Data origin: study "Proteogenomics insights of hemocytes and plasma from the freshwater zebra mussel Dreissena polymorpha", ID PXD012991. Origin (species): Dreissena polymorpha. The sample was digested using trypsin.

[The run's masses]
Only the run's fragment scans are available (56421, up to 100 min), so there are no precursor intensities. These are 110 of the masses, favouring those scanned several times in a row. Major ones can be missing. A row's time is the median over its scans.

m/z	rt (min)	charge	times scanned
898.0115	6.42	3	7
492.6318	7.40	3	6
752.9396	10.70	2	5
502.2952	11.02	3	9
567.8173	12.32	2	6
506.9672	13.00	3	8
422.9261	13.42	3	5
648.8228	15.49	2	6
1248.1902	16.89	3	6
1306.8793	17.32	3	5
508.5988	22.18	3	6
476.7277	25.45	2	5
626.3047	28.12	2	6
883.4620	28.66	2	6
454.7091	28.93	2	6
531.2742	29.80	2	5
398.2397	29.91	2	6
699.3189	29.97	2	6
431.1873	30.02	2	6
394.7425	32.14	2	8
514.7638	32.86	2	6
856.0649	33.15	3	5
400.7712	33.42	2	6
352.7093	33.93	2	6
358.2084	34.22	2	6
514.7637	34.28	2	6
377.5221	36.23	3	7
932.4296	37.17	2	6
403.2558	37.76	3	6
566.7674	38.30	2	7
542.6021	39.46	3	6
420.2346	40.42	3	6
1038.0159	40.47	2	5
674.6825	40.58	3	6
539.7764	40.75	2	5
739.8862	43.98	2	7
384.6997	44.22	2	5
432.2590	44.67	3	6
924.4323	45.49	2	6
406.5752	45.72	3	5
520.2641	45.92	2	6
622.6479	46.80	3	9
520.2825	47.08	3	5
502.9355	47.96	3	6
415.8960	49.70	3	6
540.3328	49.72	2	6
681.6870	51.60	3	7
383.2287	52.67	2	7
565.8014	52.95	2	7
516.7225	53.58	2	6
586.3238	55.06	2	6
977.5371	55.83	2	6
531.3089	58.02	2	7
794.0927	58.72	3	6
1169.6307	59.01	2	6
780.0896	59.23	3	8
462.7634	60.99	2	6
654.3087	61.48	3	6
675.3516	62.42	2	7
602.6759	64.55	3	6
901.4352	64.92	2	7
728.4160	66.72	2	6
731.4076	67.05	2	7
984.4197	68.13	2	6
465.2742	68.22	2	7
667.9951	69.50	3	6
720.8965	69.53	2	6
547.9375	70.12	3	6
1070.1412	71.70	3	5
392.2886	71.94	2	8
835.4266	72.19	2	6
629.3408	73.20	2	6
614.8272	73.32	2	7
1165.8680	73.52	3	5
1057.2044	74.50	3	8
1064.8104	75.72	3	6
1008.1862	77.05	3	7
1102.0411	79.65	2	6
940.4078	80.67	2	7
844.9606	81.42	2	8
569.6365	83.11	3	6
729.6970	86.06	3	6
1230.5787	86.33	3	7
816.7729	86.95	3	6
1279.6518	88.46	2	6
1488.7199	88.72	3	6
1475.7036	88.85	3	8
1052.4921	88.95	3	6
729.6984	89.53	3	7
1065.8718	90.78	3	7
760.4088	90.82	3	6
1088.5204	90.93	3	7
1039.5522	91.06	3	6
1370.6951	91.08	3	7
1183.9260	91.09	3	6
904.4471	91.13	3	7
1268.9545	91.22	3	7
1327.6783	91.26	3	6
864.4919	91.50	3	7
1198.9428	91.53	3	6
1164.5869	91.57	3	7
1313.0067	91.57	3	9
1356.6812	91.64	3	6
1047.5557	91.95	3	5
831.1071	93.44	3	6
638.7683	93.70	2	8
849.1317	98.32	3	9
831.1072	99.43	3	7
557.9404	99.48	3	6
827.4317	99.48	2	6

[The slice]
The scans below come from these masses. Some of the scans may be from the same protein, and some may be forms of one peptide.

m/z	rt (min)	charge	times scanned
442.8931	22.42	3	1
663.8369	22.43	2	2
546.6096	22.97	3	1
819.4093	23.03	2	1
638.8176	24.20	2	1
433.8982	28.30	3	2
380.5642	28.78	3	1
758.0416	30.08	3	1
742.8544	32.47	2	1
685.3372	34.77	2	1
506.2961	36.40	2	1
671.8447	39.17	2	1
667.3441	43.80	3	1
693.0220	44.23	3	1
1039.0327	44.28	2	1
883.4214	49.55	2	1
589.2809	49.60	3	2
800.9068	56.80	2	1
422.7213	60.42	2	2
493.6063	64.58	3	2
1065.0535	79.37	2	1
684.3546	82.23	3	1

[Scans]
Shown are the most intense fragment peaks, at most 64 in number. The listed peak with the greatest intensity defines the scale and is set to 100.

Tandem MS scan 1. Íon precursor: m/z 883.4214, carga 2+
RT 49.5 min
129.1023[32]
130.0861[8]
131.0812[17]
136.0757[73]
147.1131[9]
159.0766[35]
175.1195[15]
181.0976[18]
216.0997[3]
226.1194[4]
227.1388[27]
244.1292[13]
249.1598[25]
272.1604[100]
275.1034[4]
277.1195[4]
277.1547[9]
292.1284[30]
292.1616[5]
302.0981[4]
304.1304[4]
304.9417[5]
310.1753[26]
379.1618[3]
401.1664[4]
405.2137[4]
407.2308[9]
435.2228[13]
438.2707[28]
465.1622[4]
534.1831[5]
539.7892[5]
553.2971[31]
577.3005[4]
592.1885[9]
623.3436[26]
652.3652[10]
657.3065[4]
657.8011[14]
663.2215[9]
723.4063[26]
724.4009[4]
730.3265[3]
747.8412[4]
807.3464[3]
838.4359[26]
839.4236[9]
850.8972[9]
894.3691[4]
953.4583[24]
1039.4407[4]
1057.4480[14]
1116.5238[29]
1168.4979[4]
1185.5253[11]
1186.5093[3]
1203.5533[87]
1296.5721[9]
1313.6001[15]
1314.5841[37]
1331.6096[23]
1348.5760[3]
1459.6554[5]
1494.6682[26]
Potential peptides:
- SALYQSYDDAVDKYK (prob. 0.99)
Source protein: Dolichyl-diphosphooligosaccharide--protein glycosyltransferase subunit 1 (DPMN_005286, A0A9D4MRV9)
Peaks accounted for: 129.1023 is y1-18, 130.0861 is y1-17, 131.0812 is a2, 136.0757 is imm(Y), 147.1131 is y1, 159.0766 is b2, 216.0997 is internal QS, 244.1292 is internal DK, 249.1598 is internal LY-28, 272.1604 is b3, 277.1547 is internal LY, 292.1284 is internal YQ, 302.0981 is internal DDA, 310.1753 is y2, 379.1618 is internal YQS, 401.1664 is internal DDAV, 405.2137 is internal LYQ, 407.2308 is a4, 435.2228 is b4, 438.2707 is y3, 465.1622 is internal YDDA, 553.2971 is y4, 652.3652 is y5, 657.3065 is y11-18^2, 657.8011 is y11-17^2, 723.4063 is y6, 747.8412 is y12^2, 838.4359 is y7, 953.4583 is y8, 1116.5238 is y9, 1203.5533 is y10, 1313.6001 is y11-18, 1314.5841 is y11-17, 1331.6096 is y11, 1494.6682 is y12

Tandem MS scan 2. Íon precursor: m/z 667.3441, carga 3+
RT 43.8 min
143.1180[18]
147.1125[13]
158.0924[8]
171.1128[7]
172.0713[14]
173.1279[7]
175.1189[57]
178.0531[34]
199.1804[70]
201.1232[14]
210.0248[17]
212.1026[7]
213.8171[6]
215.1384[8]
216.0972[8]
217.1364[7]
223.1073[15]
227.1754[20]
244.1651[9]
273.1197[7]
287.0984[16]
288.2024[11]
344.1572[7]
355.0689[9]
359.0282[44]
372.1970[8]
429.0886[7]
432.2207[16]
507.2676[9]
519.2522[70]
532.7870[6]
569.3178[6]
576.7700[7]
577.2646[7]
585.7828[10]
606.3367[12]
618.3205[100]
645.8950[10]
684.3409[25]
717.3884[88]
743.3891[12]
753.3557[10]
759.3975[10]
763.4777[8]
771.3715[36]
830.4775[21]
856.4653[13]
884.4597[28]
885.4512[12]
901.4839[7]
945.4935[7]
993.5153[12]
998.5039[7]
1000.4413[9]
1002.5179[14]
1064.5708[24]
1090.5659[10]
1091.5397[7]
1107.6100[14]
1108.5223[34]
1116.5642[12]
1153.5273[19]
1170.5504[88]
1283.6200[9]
Potential peptides:
- AVNRQDSINGDIVVSAADR (prob. 0.99)
Source protein: Dolichyl-diphosphooligosaccharide--protein glycosyltransferase subunit 1 (DPMN_005286, A0A9D4MRV9)
Peaks accounted for: 143.1180 is a2, 158.0924 is y1-17, 171.1128 is b2, 172.0713 is internal NG, 173.1279 is internal SI-28, 175.1189 is y1, 201.1232 is internal SI, 273.1197 is y2-17, 287.0984 is internal NGD, 344.1572 is y3-17, 432.2207 is y4, 519.2522 is y5, 569.3178 is b5, 576.7700 is b11-18^2, 577.2646 is b11-17^2, 585.7828 is b11^2, 618.3205 is y6, 684.3409 is b6, 717.3884 is y7, 753.3557 is b7-18, 771.3715 is b7, 830.4775 is y8, 856.4653 is a8, 884.4597 is b8, 945.4935 is y9, 998.5039 is b9, 1002.5179 is y10, 1116.5642 is y11, 1153.5273 is b11-17, 1170.5504 is b11, 1283.6200 is b12

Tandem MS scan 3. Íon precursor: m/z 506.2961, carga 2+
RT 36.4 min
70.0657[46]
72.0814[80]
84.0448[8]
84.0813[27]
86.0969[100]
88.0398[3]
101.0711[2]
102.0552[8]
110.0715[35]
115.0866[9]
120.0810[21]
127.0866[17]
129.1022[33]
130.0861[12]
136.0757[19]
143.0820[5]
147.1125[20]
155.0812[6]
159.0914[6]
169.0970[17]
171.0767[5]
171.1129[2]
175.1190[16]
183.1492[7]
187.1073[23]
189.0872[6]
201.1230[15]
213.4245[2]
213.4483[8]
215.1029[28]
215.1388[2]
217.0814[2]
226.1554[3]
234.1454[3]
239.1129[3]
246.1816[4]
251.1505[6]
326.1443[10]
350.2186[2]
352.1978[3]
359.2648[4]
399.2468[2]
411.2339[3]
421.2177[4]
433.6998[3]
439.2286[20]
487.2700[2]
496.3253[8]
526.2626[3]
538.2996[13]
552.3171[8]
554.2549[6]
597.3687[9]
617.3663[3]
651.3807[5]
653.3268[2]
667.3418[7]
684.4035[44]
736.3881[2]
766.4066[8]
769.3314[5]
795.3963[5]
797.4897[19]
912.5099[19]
Potential peptides:
- VDISTHLVK (prob. 0.99)
Source protein: Dolichyl-diphosphooligosaccharide--protein glycosyltransferase subunit 1 (DPMN_005286, A0A9D4MRV9)
Peaks accounted for: 72.0814 is imm(V), 84.0813 is imm(K-17), 86.0969 is imm(L/I), 88.0398 is imm(D), 110.0715 is imm(H), 129.1022 is y1-18, 130.0861 is y1-17, 147.1125 is y1, 171.0767 is internal ST-18, 187.1073 is a2, 189.0872 is internal ST, 201.1230 is internal IS, 215.1029 is b2, 239.1129 is internal TH, 246.1816 is y2, 251.1505 is internal HL, 326.1443 is internal STH, 350.2186 is internal HLV, 352.1978 is internal THL, 359.2648 is y3, 399.2468 is y7^2, 439.2286 is internal ISTH, 496.3253 is y4, 597.3687 is y5, 653.3268 is b6, 684.4035 is y6, 766.4066 is b7, 797.4897 is y7, 912.5099 is y8

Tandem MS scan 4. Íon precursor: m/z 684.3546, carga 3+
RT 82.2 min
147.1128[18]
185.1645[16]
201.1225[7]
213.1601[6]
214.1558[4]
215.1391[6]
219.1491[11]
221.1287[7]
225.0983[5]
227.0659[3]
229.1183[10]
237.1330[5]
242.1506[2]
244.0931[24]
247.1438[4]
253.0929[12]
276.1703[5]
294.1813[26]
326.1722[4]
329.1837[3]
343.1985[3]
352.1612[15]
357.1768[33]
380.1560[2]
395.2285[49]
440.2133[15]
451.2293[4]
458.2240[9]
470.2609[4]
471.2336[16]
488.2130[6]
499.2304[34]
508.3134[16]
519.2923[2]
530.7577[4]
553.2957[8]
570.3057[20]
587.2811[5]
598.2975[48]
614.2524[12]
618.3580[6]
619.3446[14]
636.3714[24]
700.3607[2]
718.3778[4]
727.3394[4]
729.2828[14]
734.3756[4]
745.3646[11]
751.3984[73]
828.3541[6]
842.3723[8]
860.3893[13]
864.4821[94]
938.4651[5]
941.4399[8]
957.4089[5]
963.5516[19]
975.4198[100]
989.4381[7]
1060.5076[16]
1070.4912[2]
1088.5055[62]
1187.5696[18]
Potential peptides:
- FVDHVFDDLVIDQITFK (prob. 0.99)
Source protein: Dolichyl-diphosphooligosaccharide--protein glycosyltransferase subunit 1 (DPMN_005286, A0A9D4MRV9)
Peaks accounted for: 147.1128 is y1, 185.1645 is internal LV-28, 201.1225 is internal DL-28, 213.1601 is internal LV, 214.1558 is internal QI-28, 215.1391 is internal IT, 219.1491 is a2, 225.0983 is internal DH-28, 229.1183 is internal DL, 237.1330 is internal HV, 242.1506 is internal QI, 244.0931 is internal DQ, 247.1438 is b2, 253.0929 is internal DH, 276.1703 is y2-18, 294.1813 is y2, 343.1985 is internal QIT, 352.1612 is internal VDH, 357.1768 is internal IDQ, 395.2285 is y3, 451.2293 is internal VDHV, 458.2240 is internal DQIT, 470.2609 is internal IDQI, 471.2336 is a4, 488.2130 is b8^2, 499.2304 is b4, 508.3134 is y4, 570.3057 is a5, 598.2975 is b5, 618.3580 is y5-18, 619.3446 is y5-17, 636.3714 is y5, 718.3778 is y12-18^2, 734.3756 is y6-17, 745.3646 is b6, 751.3984 is y6, 860.3893 is b7, 864.4821 is y7, 957.4089 is b8-18, 963.5516 is y8, 975.4198 is b8, 1060.5076 is a9, 1070.4912 is b9-18, 1088.5055 is b9, 1187.5696 is b10

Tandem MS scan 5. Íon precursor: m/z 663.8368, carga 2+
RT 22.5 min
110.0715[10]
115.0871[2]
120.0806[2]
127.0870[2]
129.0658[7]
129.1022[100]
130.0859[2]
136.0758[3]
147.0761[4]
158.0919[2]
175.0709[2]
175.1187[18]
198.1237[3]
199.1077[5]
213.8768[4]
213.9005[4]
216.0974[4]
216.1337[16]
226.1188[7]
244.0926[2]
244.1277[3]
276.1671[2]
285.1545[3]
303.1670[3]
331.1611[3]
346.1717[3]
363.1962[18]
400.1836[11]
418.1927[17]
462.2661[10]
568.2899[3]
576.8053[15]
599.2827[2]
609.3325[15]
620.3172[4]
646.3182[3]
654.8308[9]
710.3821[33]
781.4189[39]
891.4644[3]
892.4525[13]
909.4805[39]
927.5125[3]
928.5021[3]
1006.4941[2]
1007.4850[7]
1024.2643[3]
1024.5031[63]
Potential peptides:
- SSKDQATFVSTR (prob. 0.99)
Source protein: Dolichyl-diphosphooligosaccharide--protein glycosyltransferase subunit 1 (DPMN_005286, A0A9D4MRV9)
Peaks accounted for: 120.0806 is imm(F), 147.0761 is a2, 158.0919 is y1-17, 175.0709 is b2, 175.1187 is y1, 198.1237 is internal SK-18, 216.0974 is internal DQ-28, 216.1337 is internal SK, 244.0926 is internal DQ, 244.1277 is internal KD, 276.1671 is y2, 285.1545 is b3-18, 303.1670 is b3, 331.1611 is internal SKD, 346.1717 is y3-17, 363.1962 is y3, 400.1836 is b4-18, 418.1927 is b4, 462.2661 is y4, 568.2899 is y10-17^2, 576.8053 is y10^2, 599.2827 is b6-18, 609.3325 is y5, 620.3172 is y11^2, 654.8308 is prec-18^2, 710.3821 is y6, 781.4189 is y7, 891.4644 is y8-18, 892.4525 is y8-17, 909.4805 is y8, 1006.4941 is y9-18, 1007.4850 is y9-17, 1024.5031 is y9

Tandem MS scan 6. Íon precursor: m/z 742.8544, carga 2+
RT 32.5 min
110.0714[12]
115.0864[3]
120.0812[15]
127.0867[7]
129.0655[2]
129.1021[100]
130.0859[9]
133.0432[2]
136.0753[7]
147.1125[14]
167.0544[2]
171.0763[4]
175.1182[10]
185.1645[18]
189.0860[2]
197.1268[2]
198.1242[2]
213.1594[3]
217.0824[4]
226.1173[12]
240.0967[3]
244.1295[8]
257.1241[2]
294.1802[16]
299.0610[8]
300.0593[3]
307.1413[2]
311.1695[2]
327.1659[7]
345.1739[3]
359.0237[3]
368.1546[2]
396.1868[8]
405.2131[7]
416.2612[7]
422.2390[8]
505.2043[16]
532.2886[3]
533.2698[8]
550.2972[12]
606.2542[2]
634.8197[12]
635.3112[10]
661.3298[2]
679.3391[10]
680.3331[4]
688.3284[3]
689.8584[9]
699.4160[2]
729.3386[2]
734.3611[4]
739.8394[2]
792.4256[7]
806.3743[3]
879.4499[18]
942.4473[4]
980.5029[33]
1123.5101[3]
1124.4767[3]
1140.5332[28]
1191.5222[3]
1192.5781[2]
Potential peptides:
- TDKC[+57.0215]TSLEQQFK (prob. 0.99)
Source protein: EF-hand domain-containing protein (DPMN_061345, A0A9D4HJ55)
Peaks accounted for: 120.0812 is imm(F), 129.1021 is y1-18, 130.0859 is y1-17, 133.0432 is imm(C(cam)), 147.1125 is y1, 189.0860 is a2, 217.0824 is b2, 244.1295 is internal DK, 257.1241 is internal QQ, 294.1802 is y2, 327.1659 is b3-18, 345.1739 is b3, 405.2131 is y3-17, 422.2390 is y3, 505.2043 is b4, 532.2886 is y4-18, 533.2698 is y4-17, 550.2972 is y4, 606.2542 is b5, 634.8197 is y10^2, 661.3298 is y5-18, 679.3391 is y5, 792.4256 is y6, 806.3743 is b7, 879.4499 is y7, 980.5029 is y8, 1123.5101 is y9-17, 1140.5332 is y9, 1191.5222 is b10

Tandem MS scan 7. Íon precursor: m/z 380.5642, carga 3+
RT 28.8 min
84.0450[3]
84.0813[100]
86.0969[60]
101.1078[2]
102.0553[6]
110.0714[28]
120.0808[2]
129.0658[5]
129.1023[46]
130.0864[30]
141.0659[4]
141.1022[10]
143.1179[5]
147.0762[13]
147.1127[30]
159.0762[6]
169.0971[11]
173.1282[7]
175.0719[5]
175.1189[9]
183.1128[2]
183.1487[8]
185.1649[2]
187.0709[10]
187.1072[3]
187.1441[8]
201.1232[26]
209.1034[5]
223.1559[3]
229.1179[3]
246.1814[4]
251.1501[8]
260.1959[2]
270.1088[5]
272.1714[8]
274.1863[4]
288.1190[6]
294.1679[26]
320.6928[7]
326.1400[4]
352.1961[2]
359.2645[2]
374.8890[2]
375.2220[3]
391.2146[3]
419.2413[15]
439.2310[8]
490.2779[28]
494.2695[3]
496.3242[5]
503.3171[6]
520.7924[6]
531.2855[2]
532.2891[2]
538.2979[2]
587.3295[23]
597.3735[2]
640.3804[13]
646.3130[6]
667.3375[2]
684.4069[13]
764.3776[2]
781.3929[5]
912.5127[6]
Compared with scan 3, this peptide measures about 128.09 Da heavier. Recurring here: scan 3's y1, y2, y3, y4, y5, y6 and y8.
Potential peptides:
- KVDISTHLVK (prob. 0.99)
Source protein: Dolichyl-diphosphooligosaccharide--protein glycosyltransferase subunit 1 (DPMN_005286, A0A9D4MRV9)
Peaks accounted for: 84.0813 is imm(K-17), 86.0969 is imm(L/I), 101.1078 is a1, 110.0714 is imm(H), 129.1023 is y1-18, 130.0864 is y1-17, 147.1127 is y1, 246.1814 is y2, 352.1961 is internal THL, 359.2645 is y3, 374.8890 is prec-17^3, 375.2220 is prec-17^3 iso1, 391.2146 is b7^2, 439.2310 is internal ISTH, 496.3242 is y4, 597.3735 is y5, 684.4069 is y6, 912.5127 is y8

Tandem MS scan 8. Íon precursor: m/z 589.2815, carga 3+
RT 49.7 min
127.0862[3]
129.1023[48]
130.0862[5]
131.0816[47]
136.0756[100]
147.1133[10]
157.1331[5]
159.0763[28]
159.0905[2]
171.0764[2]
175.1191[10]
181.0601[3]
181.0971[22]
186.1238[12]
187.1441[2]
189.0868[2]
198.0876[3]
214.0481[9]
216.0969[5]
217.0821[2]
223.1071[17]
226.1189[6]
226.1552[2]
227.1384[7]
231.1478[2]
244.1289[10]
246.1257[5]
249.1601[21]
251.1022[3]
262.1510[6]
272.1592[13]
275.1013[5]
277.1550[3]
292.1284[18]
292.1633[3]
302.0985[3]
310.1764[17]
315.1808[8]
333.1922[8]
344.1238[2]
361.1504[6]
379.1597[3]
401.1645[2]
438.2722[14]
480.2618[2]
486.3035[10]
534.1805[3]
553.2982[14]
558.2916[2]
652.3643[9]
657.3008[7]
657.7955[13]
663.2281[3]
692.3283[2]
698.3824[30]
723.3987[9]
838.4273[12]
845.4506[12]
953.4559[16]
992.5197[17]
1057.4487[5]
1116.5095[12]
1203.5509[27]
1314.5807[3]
Same neutral mass as scan 1, in a different charge state and at about the same time. Recurring here: that scan's y3, y4, y5, y6, y7, y8, y9 and y10.
Potential peptides:
- SALYQSYDDAVDKYK (prob. 0.99)
Source protein: Dolichyl-diphosphooligosaccharide--protein glycosyltransferase subunit 1 (DPMN_005286, A0A9D4MRV9)
Peaks accounted for: 129.1023 is y1-18, 130.0862 is y1-17, 131.0816 is a2, 136.0756 is imm(Y), 147.1133 is y1, 159.0763 is b2, 198.0876 is internal QS-18, 216.0969 is internal QS, 223.1071 is internal SY-28, 244.1289 is internal DK, 251.1022 is internal SY, 272.1592 is b3, 277.1550 is y4^2, 292.1284 is internal YQ, 292.1633 is y2-18, 302.0985 is internal DDA, 310.1764 is y2, 361.1504 is internal YQS-18, 379.1597 is internal YQS, 401.1645 is internal DDAV, 438.2722 is y3, 553.2982 is y4, 652.3643 is y5, 657.3008 is y11-18^2, 657.7955 is y11-17^2, 723.3987 is y6, 838.4273 is y7, 953.4559 is y8, 1116.5095 is y9, 1203.5509 is y10, 1314.5807 is y11-17

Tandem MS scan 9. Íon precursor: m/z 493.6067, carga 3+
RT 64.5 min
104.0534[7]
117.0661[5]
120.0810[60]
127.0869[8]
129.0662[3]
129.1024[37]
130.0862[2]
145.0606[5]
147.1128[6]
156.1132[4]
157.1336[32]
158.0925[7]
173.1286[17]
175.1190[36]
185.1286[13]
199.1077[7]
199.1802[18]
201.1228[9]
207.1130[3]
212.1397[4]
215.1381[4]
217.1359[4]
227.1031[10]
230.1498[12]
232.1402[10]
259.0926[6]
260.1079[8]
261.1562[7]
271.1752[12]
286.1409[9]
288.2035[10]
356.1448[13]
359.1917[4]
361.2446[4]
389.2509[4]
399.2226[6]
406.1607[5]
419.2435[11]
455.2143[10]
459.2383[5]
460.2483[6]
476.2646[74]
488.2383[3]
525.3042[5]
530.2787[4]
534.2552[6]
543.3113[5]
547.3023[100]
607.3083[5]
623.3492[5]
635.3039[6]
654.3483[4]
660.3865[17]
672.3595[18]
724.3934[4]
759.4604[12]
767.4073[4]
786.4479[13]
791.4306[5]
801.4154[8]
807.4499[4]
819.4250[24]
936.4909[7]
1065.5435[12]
Potential peptides:
- ALTKEEFLAGMLR (prob. 0.99)
Source protein: EF-hand domain-containing protein (DPMN_061345, A0A9D4HJ55)
Peaks accounted for: 104.0534 is imm(M), 120.0810 is imm(F), 129.0662 is internal AG, 157.1336 is a2, 158.0925 is y1-17, 175.1190 is y1, 185.1286 is b2, 212.1397 is internal TK-18, 215.1381 is internal LT, 230.1498 is internal TK, 259.0926 is internal EE, 260.1079 is internal AGM, 271.1752 is y2-17, 288.2035 is y2, 359.1917 is internal TKE, 406.1607 is internal EEF, 419.2435 is y3, 459.2383 is y4-17, 476.2646 is y4, 488.2383 is internal TKEE, 525.3042 is b5-18, 530.2787 is y5-17, 534.2552 is internal KEEF, 543.3113 is b5, 547.3023 is y5, 654.3483 is b6-18, 660.3865 is y6, 672.3595 is b6, 791.4306 is a7, 801.4154 is b7-18, 807.4499 is y7, 819.4250 is b7, 936.4909 is y8, 1065.5435 is y9

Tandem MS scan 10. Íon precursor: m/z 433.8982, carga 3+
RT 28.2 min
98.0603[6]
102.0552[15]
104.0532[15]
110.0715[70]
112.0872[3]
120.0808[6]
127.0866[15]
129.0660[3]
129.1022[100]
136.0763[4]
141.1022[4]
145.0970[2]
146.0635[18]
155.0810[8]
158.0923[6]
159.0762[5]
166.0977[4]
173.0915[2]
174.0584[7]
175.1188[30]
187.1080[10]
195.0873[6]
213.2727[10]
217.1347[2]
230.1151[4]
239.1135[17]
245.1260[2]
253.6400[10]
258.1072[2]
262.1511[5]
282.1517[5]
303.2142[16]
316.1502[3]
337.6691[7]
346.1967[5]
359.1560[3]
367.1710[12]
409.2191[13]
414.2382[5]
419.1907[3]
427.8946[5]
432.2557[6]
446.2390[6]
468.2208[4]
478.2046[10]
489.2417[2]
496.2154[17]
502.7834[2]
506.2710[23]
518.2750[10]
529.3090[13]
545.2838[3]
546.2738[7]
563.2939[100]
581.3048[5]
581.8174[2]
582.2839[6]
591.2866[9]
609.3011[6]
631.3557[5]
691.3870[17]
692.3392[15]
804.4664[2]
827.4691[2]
Potential peptides:
- HTGAELKGPFSR (prob. 0.99)
Source protein: Dolichyl-diphosphooligosaccharide--protein glycosyltransferase subunit 1 (DPMN_005286, A0A9D4MRV9)
Peaks accounted for: 102.0552 is imm(E), 110.0715 is imm(H), 112.0872 is imm(R-17), 120.0808 is imm(F), 127.0866 is internal GP-28, 129.0660 is internal GA, 155.0810 is internal GP, 158.0923 is y1-17, 159.0762 is internal TG, 175.1188 is y1, 230.1151 is internal TGA, 239.1135 is b2, 245.1260 is y2-17, 253.6400 is y4^2, 258.1072 is internal GAE, 262.1511 is y2, 282.1517 is y5^2, 346.1967 is y6^2, 359.1560 is internal TGAE, 367.1710 is b4, 409.2191 is y3, 427.8946 is prec-18^3, 446.2390 is b9^2, 468.2208 is a5, 478.2046 is b5-18, 489.2417 is y4-17, 496.2154 is b5, 502.7834 is y9^2, 506.2710 is y4, 545.2838 is y5-18, 546.2738 is y5-17, 563.2939 is y5, 581.3048 is a6, 581.8174 is y11^2, 591.2866 is b6-18, 609.3011 is b6, 691.3870 is y6, 804.4664 is y7

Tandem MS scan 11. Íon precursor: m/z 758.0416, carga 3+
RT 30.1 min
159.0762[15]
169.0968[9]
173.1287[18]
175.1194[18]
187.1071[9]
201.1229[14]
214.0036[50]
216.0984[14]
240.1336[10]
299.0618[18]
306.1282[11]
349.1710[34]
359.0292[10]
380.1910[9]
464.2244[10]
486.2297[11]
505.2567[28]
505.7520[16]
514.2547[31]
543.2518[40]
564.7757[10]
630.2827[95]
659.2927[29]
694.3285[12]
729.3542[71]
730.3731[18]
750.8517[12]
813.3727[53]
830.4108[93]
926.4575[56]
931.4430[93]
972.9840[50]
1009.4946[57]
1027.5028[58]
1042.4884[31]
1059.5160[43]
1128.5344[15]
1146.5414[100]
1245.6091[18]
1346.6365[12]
Potential peptides:
- ASGDEKGPALTVSQTTVSGHSDK (prob. 0.99)
Source protein: Dolichyl-diphosphooligosaccharide--protein glycosyltransferase subunit 1 (DPMN_005286, A0A9D4MRV9)
Peaks accounted for: 159.0762 is b2, 169.0968 is internal PA, 173.1287 is internal TV-28, 187.1071 is internal VS, 201.1229 is internal TV, 216.0984 is b3, 349.1710 is y3, 486.2297 is y4, 505.2567 is b11-18^2, 514.2547 is b11^2, 543.2518 is y5, 630.2827 is y6, 729.3542 is y7, 730.3731 is y14^2, 813.3727 is b9, 926.4575 is b10, 931.4430 is y9, 1009.4946 is b11-18, 1027.5028 is b11, 1042.4884 is y10-17, 1059.5160 is y10, 1128.5344 is y11-18, 1146.5414 is y11, 1245.6091 is y12, 1346.6365 is y13

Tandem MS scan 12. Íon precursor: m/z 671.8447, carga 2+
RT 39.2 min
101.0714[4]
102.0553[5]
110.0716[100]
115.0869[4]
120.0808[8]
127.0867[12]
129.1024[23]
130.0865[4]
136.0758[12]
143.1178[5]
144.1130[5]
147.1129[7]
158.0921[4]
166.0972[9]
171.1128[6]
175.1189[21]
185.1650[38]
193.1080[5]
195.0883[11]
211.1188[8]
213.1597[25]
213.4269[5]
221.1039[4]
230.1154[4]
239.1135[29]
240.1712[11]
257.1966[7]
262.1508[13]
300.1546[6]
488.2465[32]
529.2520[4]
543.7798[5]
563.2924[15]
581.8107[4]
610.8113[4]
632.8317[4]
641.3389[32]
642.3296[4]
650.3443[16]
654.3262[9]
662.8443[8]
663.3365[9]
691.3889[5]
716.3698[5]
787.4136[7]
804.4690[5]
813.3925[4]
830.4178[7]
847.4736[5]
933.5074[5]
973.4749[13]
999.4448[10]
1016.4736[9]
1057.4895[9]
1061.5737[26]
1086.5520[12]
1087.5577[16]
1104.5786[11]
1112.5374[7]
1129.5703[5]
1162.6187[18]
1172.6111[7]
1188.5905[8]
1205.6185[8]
Potential peptides: no reliable match

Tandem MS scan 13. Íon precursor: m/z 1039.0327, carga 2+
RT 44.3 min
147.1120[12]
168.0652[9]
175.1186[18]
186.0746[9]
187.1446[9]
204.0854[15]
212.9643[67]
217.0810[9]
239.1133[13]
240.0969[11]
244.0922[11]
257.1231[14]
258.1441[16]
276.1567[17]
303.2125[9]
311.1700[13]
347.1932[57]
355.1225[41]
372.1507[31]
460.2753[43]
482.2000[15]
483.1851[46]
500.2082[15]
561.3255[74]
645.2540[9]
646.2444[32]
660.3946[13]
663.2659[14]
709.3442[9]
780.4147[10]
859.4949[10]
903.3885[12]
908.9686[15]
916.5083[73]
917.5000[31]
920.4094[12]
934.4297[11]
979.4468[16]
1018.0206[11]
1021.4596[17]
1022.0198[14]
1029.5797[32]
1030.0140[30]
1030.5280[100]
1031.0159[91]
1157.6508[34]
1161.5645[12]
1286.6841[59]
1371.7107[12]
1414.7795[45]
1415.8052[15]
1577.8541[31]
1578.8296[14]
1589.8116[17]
Potential peptides:
- QDQQYKEQLGAQVTLAEK (prob. 0.99)
Source protein: Dolichyl-diphosphooligosaccharide--protein glycosyltransferase subunit 1 (DPMN_005286, A0A9D4MRV9)
Peaks accounted for: 147.1120 is y1, 244.0922 is b2, 257.1231 is internal QQ, 258.1441 is y2-18, 276.1567 is y2, 347.1932 is y3, 355.1225 is b3-17, 372.1507 is b3, 460.2753 is y4, 482.2000 is b4-18, 483.1851 is b4-17, 500.2082 is b4, 561.3255 is y5, 645.2540 is b5-18, 646.2444 is b5-17, 660.3946 is y6, 663.2659 is b5, 709.3442 is b12^2, 780.4147 is y14-18^2, 859.4949 is y8, 903.3885 is b7-17, 908.9686 is y16-17^2, 916.5083 is y9, 917.5000 is y16^2, 920.4094 is b7, 1029.5797 is y10, 1030.0140 is prec-18^2, 1030.5280 is prec-17^2, 1157.6508 is y11, 1161.5645 is b9, 1286.6841 is y12, 1414.7795 is y13, 1577.8541 is y14

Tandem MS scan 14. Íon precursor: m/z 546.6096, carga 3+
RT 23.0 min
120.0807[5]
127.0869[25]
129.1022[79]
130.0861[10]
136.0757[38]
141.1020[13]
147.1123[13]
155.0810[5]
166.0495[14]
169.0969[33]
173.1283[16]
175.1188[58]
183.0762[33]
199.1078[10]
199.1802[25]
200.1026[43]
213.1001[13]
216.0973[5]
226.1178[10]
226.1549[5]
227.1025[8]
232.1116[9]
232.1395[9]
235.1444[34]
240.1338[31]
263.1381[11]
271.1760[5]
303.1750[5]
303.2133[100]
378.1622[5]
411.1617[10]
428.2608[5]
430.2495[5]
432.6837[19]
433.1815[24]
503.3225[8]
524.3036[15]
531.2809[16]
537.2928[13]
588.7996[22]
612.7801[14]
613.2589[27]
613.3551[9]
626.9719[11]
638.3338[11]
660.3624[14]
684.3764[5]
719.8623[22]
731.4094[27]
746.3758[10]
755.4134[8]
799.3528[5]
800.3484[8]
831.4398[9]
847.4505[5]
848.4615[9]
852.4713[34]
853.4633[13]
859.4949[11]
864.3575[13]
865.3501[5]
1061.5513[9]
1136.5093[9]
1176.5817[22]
Potential peptides:
- AQYVDSDKAIEDKR (prob. 0.99)
Source protein: Dolichyl-diphosphooligosaccharide--protein glycosyltransferase subunit 1 (DPMN_005286, A0A9D4MRV9)
Peaks accounted for: 136.0757 is imm(Y), 175.1188 is y1, 183.0762 is b2-17, 200.1026 is b2, 303.2133 is y2, 378.1622 is internal YVD, 430.2495 is y7^2, 531.2809 is y9^2, 588.7996 is y10^2, 638.3338 is y11^2, 660.3624 is y5, 719.8623 is y12^2, 731.4094 is y6, 859.4949 is y7, 1061.5513 is y9, 1176.5817 is y10

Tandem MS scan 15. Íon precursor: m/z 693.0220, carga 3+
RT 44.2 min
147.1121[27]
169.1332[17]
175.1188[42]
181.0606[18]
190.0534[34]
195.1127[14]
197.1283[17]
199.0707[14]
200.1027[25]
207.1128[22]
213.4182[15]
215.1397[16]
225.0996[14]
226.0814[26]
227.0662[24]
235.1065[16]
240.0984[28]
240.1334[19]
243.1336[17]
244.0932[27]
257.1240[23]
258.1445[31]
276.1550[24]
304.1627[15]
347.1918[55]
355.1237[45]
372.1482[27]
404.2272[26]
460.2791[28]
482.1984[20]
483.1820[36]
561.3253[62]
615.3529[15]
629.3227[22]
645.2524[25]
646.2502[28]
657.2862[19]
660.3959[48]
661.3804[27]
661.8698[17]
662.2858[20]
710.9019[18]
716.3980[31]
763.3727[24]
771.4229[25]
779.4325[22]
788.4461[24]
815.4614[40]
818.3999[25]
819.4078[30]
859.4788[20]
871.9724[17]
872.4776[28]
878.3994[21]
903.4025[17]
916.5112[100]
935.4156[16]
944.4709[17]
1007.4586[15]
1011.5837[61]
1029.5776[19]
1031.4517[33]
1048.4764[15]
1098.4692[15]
The same neutral mass as scan 13, in a different charge state and at about the same time. Recurring here: scan 13's y2, y3, y4, y5, y6, y8, y9 and y10.
Potential peptides:
- QDQQYKEQLGAQVTLAEK (prob. 0.99)
Source protein: Dolichyl-diphosphooligosaccharide--protein glycosyltransferase subunit 1 (DPMN_005286, A0A9D4MRV9)
Peaks accounted for: 147.1121 is y1, 197.1283 is internal TL-18, 200.1027 is internal AQ, 215.1397 is internal TL, 226.0814 is b2-18, 227.0662 is b2-17, 244.0932 is b2, 257.1240 is internal QQ, 258.1445 is y2-18, 276.1550 is y2, 347.1918 is y3, 355.1237 is b3-17, 372.1482 is b3, 460.2791 is y4, 482.1984 is b4-18, 483.1820 is b4-17, 561.3253 is y5, 645.2524 is b5-18, 646.2502 is b5-17, 660.3959 is y6, 771.4229 is y7-17, 788.4461 is y7, 859.4788 is y8, 916.5112 is y9, 1011.5837 is y10-18, 1029.5776 is y10, 1031.4517 is b8-17, 1048.4764 is b8

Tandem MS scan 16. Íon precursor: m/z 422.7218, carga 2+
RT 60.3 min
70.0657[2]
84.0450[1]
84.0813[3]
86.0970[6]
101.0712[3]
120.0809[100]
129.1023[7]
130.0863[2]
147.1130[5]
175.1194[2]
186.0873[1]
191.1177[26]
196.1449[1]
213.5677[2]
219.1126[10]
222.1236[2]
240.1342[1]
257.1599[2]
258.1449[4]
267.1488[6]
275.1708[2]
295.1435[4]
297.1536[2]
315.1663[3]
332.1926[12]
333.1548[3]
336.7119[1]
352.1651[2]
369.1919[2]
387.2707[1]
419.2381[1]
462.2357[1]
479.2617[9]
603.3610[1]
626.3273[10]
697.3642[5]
Potential peptides:
- FAFFGQK (prob. 0.99)
Source protein: EF-hand domain-containing protein (DPMN_061345, A0A9D4HJ55)
Peaks accounted for: 84.0450 is imm(Q-17), 84.0813 is imm(K-17), 101.0712 is imm(Q), 120.0809 is imm(F), 129.1023 is y1-18, 130.0863 is y1-17, 147.1130 is y1, 186.0873 is internal GQ, 191.1177 is a2, 219.1126 is b2, 240.1342 is y4^2, 257.1599 is y2-18, 258.1449 is y2-17, 267.1488 is internal FF-28, 275.1708 is y2, 295.1435 is internal FF, 315.1663 is y3-17, 332.1926 is y3, 333.1548 is internal FGQ, 352.1651 is internal FFG, 462.2357 is y4-17, 479.2617 is y4, 626.3273 is y5, 697.3642 is y6

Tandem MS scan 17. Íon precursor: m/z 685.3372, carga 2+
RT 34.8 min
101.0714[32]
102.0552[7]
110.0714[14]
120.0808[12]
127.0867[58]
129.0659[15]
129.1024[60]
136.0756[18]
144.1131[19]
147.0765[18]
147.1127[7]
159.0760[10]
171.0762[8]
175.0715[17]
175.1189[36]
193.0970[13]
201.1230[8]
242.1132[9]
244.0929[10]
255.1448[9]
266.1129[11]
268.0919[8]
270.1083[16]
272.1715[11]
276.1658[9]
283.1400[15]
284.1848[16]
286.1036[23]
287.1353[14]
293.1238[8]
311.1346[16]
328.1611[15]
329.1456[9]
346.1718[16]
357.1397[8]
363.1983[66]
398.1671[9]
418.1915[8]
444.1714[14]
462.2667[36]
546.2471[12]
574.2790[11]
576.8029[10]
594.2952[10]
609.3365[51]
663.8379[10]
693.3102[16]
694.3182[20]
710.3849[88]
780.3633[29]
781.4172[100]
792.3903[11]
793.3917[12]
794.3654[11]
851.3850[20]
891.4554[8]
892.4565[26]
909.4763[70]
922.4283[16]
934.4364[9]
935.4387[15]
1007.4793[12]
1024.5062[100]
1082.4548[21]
Relative to scan 5, this peptide measures about 43.00 Da heavier. Recurring here: that scan's y2, y3, y4, y5, y6, y7, y8 and y9. Moved by the same mass: that scan's b3 to 346.1718.
Potential peptides:
- SSK[+43.0058]DQATFVSTR (prob. 0.65)
- [+43.0058]-SSKDQATFVSTR (prob. 0.20)
Source protein: Dolichyl-diphosphooligosaccharide--protein glycosyltransferase subunit 1 (DPMN_005286, A0A9D4MRV9)
Fragments explained for the first candidate: 101.0714 is imm(Q), 120.0808 is imm(F), 147.0765 is a2, 175.0715 is b2, 175.1189 is y1, 244.0929 is internal DQ, 276.1658 is y2, 287.1353 is internal K[+43.0058]D, 328.1611 is b3-18, 329.1456 is b3-17, 346.1718 is b3, 363.1983 is y3, 444.1714 is b4-17, 462.2667 is y4, 609.3365 is y5, 710.3849 is y6, 781.4172 is y7, 892.4565 is y8-17, 909.4763 is y8, 1007.4793 is b9, 1024.5062 is y9

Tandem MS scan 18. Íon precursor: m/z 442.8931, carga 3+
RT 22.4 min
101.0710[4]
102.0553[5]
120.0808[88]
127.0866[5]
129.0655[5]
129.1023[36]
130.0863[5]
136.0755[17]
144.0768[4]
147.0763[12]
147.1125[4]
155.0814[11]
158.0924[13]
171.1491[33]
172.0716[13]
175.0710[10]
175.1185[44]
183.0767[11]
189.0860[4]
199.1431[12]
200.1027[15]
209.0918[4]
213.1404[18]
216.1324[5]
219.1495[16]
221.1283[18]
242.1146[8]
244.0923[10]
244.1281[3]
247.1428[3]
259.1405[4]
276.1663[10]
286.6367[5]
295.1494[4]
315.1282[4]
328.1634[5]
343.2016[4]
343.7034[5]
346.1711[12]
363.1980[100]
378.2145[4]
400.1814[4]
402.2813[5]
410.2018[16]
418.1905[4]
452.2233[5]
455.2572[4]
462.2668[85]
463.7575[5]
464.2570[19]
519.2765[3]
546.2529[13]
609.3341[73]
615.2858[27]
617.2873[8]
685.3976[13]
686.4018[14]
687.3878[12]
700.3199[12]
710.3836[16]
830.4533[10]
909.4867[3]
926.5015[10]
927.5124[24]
The same neutral mass as scan 5, in a different charge state and at about the same time. The peaks in common include scan 5's b2, b4, y1, y2, y3, y4, y5 and y6.
Potential peptides:
- SSKDQATFVSTR (prob. 0.99)
Source protein: Dolichyl-diphosphooligosaccharide--protein glycosyltransferase subunit 1 (DPMN_005286, A0A9D4MRV9)
Peaks accounted for: 101.0710 is imm(Q), 120.0808 is imm(F), 147.0763 is a2, 158.0924 is y1-17, 175.0710 is b2, 175.1185 is y1, 189.0860 is internal ST, 200.1027 is internal QA, 216.1324 is internal SK, 219.1495 is internal FV-28, 244.0923 is internal DQ, 244.1281 is internal KD, 247.1428 is internal FV, 259.1405 is y2-17, 276.1663 is y2, 315.1282 is internal DQA, 346.1711 is y3-17, 363.1980 is y3, 400.1814 is b4-18, 418.1905 is b4, 462.2668 is y4, 546.2529 is b5, 609.3341 is y5, 617.2873 is b6, 700.3199 is b7-18, 710.3836 is y6

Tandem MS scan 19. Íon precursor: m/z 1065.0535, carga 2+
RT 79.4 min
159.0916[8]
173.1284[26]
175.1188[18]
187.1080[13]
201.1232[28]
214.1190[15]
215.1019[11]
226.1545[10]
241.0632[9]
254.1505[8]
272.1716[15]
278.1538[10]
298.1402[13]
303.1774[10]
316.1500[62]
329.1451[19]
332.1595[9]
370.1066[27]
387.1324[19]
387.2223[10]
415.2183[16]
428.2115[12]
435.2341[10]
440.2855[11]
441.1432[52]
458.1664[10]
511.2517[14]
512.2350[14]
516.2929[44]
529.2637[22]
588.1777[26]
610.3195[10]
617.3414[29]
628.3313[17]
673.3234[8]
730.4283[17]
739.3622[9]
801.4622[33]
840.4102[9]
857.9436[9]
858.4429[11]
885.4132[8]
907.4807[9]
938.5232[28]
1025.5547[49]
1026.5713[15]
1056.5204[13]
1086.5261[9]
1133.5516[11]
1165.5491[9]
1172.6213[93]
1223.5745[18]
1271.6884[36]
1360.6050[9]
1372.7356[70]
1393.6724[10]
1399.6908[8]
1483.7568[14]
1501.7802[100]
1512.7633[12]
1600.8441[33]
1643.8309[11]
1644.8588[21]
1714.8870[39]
Potential peptides:
- TVDVNVETVFSHALTPFPR (prob. 0.99)
Source protein: Dolichyl-diphosphooligosaccharide--protein glycosyltransferase subunit 1 (DPMN_005286, A0A9D4MRV9)
Peaks accounted for: 173.1284 is a2, 175.1188 is y1, 187.1080 is internal VD-28, 201.1232 is b2, 214.1190 is internal VN, 215.1019 is internal VD, 272.1716 is y2, 298.1402 is b3-18, 316.1500 is b3, 329.1451 is internal DVN, 387.2223 is a4, 415.2183 is b4, 428.2115 is internal VDVN, 511.2517 is b5-18, 512.2350 is b5-17, 516.2929 is y4, 529.2637 is b5, 610.3195 is b6-18, 617.3414 is y5, 628.3313 is b6, 730.4283 is y6, 739.3622 is b7-18, 801.4622 is y7, 840.4102 is b8-18, 857.9436 is y15^2, 858.4429 is y15^2 iso1, 907.4807 is y16^2, 938.5232 is y8, 1025.5547 is y9, 1172.6213 is y10, 1271.6884 is y11, 1372.7356 is y12, 1399.6908 is b13, 1483.7568 is y13-18, 1501.7802 is y13, 1512.7633 is b14, 1600.8441 is y14, 1714.8870 is y15

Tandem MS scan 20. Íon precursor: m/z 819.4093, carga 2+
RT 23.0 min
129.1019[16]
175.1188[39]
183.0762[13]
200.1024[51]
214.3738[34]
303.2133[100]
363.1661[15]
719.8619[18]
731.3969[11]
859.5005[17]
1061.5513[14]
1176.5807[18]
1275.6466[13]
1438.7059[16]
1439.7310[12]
The same neutral mass as scan 14, at another charge and at about the same time. Recurring here: that scan's b2, y1, y2, y6, y7, y9, y10 and y12^2.
Potential peptides:
- AQYVDSDKAIEDKR (prob. 0.99)
Source protein: Dolichyl-diphosphooligosaccharide--protein glycosyltransferase subunit 1 (DPMN_005286, A0A9D4MRV9)
Peaks accounted for: 175.1188 is y1, 183.0762 is b2-17, 200.1024 is b2, 303.2133 is y2, 363.1661 is b3, 719.8619 is y12^2, 731.3969 is y6, 859.5005 is y7, 1061.5513 is y9, 1176.5807 is y10, 1275.6466 is y11, 1438.7059 is y12

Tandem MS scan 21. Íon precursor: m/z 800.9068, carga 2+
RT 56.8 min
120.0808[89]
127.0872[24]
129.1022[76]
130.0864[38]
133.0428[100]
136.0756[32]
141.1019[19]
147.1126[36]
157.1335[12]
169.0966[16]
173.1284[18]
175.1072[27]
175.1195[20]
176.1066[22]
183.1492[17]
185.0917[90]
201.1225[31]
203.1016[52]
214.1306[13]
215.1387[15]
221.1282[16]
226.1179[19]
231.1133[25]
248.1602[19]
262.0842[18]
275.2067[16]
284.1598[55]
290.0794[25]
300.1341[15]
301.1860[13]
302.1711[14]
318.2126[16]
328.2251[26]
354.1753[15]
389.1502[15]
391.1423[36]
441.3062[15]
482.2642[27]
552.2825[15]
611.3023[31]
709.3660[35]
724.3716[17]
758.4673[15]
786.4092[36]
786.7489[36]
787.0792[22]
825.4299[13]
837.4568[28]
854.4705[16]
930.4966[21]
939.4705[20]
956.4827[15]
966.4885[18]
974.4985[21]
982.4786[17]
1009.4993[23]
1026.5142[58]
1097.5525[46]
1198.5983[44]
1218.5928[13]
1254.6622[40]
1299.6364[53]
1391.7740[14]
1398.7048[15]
Potential peptides:
- TTVTTASNTIESFTK (prob. 0.99)
Source protein: Dolichyl-diphosphooligosaccharide--protein glycosyltransferase subunit 1 (DPMN_005286, A0A9D4MRV9)
Peaks accounted for: 120.0808 is imm(F), 129.1022 is y1-18, 130.0864 is y1-17, 147.1126 is y1, 173.1284 is internal TV-28, 175.1072 is a2, 185.0917 is b2-18, 201.1225 is internal TV, 203.1016 is b2, 215.1387 is internal TI, 248.1602 is y2, 284.1598 is b3-18, 302.1711 is b3, 482.2642 is y4, 611.3023 is y5, 825.4299 is y7, 939.4705 is y8, 1009.4993 is y9-17, 1026.5142 is y9, 1097.5525 is y10, 1198.5983 is y11, 1299.6364 is y12, 1398.7048 is y13

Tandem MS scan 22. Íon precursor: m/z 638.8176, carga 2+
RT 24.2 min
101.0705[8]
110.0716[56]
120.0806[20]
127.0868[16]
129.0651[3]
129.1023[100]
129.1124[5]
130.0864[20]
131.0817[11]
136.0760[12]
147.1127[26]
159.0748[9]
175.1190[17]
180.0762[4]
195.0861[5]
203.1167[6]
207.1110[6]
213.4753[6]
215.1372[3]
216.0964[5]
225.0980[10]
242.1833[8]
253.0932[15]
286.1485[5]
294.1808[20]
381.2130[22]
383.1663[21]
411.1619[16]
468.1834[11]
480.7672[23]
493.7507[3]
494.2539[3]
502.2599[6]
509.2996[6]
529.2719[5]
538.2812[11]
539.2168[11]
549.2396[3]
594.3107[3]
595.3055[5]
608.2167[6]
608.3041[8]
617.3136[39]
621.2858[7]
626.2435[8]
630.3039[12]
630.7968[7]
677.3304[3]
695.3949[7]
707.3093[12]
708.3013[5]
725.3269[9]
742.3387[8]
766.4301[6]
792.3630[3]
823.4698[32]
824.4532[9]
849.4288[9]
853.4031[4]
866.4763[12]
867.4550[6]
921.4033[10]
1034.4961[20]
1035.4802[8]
Potential peptides:
- SADHGASVK[+43.0058]SFK (prob. 0.90)
Source protein: Dolichyl-diphosphooligosaccharide--protein glycosyltransferase subunit 1 (DPMN_005286, A0A9D4MRV9)
Peaks accounted for: 110.0716 is imm(H), 120.0806 is imm(F), 129.1023 is y1-18, 130.0864 is y1-17, 131.0817 is a2, 147.1127 is y1, 159.0748 is b2, 216.0964 is internal GAS, 294.1808 is y2, 381.2130 is y3, 383.1663 is a4, 411.1619 is b4, 468.1834 is b5, 493.7507 is y9-17^2, 494.2539 is y9-17^2 iso1, 502.2599 is y9^2, 539.2168 is b6, 595.3055 is y11^2, 626.2435 is b7, 630.3039 is prec-17^2, 707.3093 is b8-18, 725.3269 is b8, 866.4763 is y8

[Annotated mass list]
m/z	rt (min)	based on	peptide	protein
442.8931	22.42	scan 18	SSKDQATFVSTR	Dolichyl-diphosphooligosaccharide--protein glycosyltransferase subunit 1 (A0A9D4MRV9)
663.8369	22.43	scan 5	SSKDQATFVSTR	Dolichyl-diphosphooligosaccharide--protein glycosyltransferase subunit 1 (A0A9D4MRV9)
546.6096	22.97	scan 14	AQYVDSDKAIEDKR	Dolichyl-diphosphooligosaccharide--protein glycosyltransferase subunit 1 (A0A9D4MRV9)
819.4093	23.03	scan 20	AQYVDSDKAIEDKR	Dolichyl-diphosphooligosaccharide--protein glycosyltransferase subunit 1 (A0A9D4MRV9)
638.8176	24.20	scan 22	SADHGASVK[+43.0058]SFK	Dolichyl-diphosphooligosaccharide--protein glycosyltransferase subunit 1 (A0A9D4MRV9)
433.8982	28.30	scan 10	HTGAELKGPFSR	Dolichyl-diphosphooligosaccharide--protein glycosyltransferase subunit 1 (A0A9D4MRV9)
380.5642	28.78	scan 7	KVDISTHLVK	Dolichyl-diphosphooligosaccharide--protein glycosyltransferase subunit 1 (A0A9D4MRV9)
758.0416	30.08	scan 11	ASGDEKGPALTVSQTTVSGHSDK	Dolichyl-diphosphooligosaccharide--protein glycosyltransferase subunit 1 (A0A9D4MRV9)
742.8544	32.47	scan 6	TDKC[+57.0215]TSLEQQFK	EF-hand domain-containing protein (A0A9D4HJ55)
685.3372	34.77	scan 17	SSK[+43.0058]DQATFVSTR (site uncertain)	Dolichyl-diphosphooligosaccharide--protein glycosyltransferase subunit 1 (A0A9D4MRV9)
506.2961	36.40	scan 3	VDISTHLVK	Dolichyl-diphosphooligosaccharide--protein glycosyltransferase subunit 1 (A0A9D4MRV9)
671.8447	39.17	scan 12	unlabelled	-
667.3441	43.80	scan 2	AVNRQDSINGDIVVSAADR	Dolichyl-diphosphooligosaccharide--protein glycosyltransferase subunit 1 (A0A9D4MRV9)
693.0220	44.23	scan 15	QDQQYKEQLGAQVTLAEK	Dolichyl-diphosphooligosaccharide--protein glycosyltransferase subunit 1 (A0A9D4MRV9)
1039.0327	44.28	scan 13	QDQQYKEQLGAQVTLAEK	Dolichyl-diphosphooligosaccharide--protein glycosyltransferase subunit 1 (A0A9D4MRV9)
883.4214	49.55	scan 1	SALYQSYDDAVDKYK	Dolichyl-diphosphooligosaccharide--protein glycosyltransferase subunit 1 (A0A9D4MRV9)
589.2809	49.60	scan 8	SALYQSYDDAVDKYK	Dolichyl-diphosphooligosaccharide--protein glycosyltransferase subunit 1 (A0A9D4MRV9)
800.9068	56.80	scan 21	TTVTTASNTIESFTK	Dolichyl-diphosphooligosaccharide--protein glycosyltransferase subunit 1 (A0A9D4MRV9)
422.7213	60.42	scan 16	FAFFGQK	EF-hand domain-containing protein (A0A9D4HJ55)
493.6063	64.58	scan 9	ALTKEEFLAGMLR	EF-hand domain-containing protein (A0A9D4HJ55)
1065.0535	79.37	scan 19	TVDVNVETVFSHALTPFPR	Dolichyl-diphosphooligosaccharide--protein glycosyltransferase subunit 1 (A0A9D4MRV9)
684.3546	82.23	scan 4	FVDHVFDDLVIDQITFK	Dolichyl-diphosphooligosaccharide--protein glycosyltransferase subunit 1 (A0A9D4MRV9)

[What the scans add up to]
- Scans 1, 2, 3, 4, 5, 7, 8, 10, 11, 13, 14, 15, 17, 18, 19, 20, 21 and 22: 13 peptides of Dolichyl-diphosphooligosaccharide--protein glycosyltransferase subunit 1 (DPMN_005286, A0A9D4MRV9). These scans cover residues 20-48, 87-109, 125-143, 172-186, 251-262, 268-279, 353-369, 488-514, 552-569 and 578-591 of its 606 residues.
- Scans 6, 9 and 16: 3 peptides of EF-hand domain-containing protein (DPMN_061345, A0A9D4HJ55). These scans cover residues 50-56 and 60-84 of its 149 residues.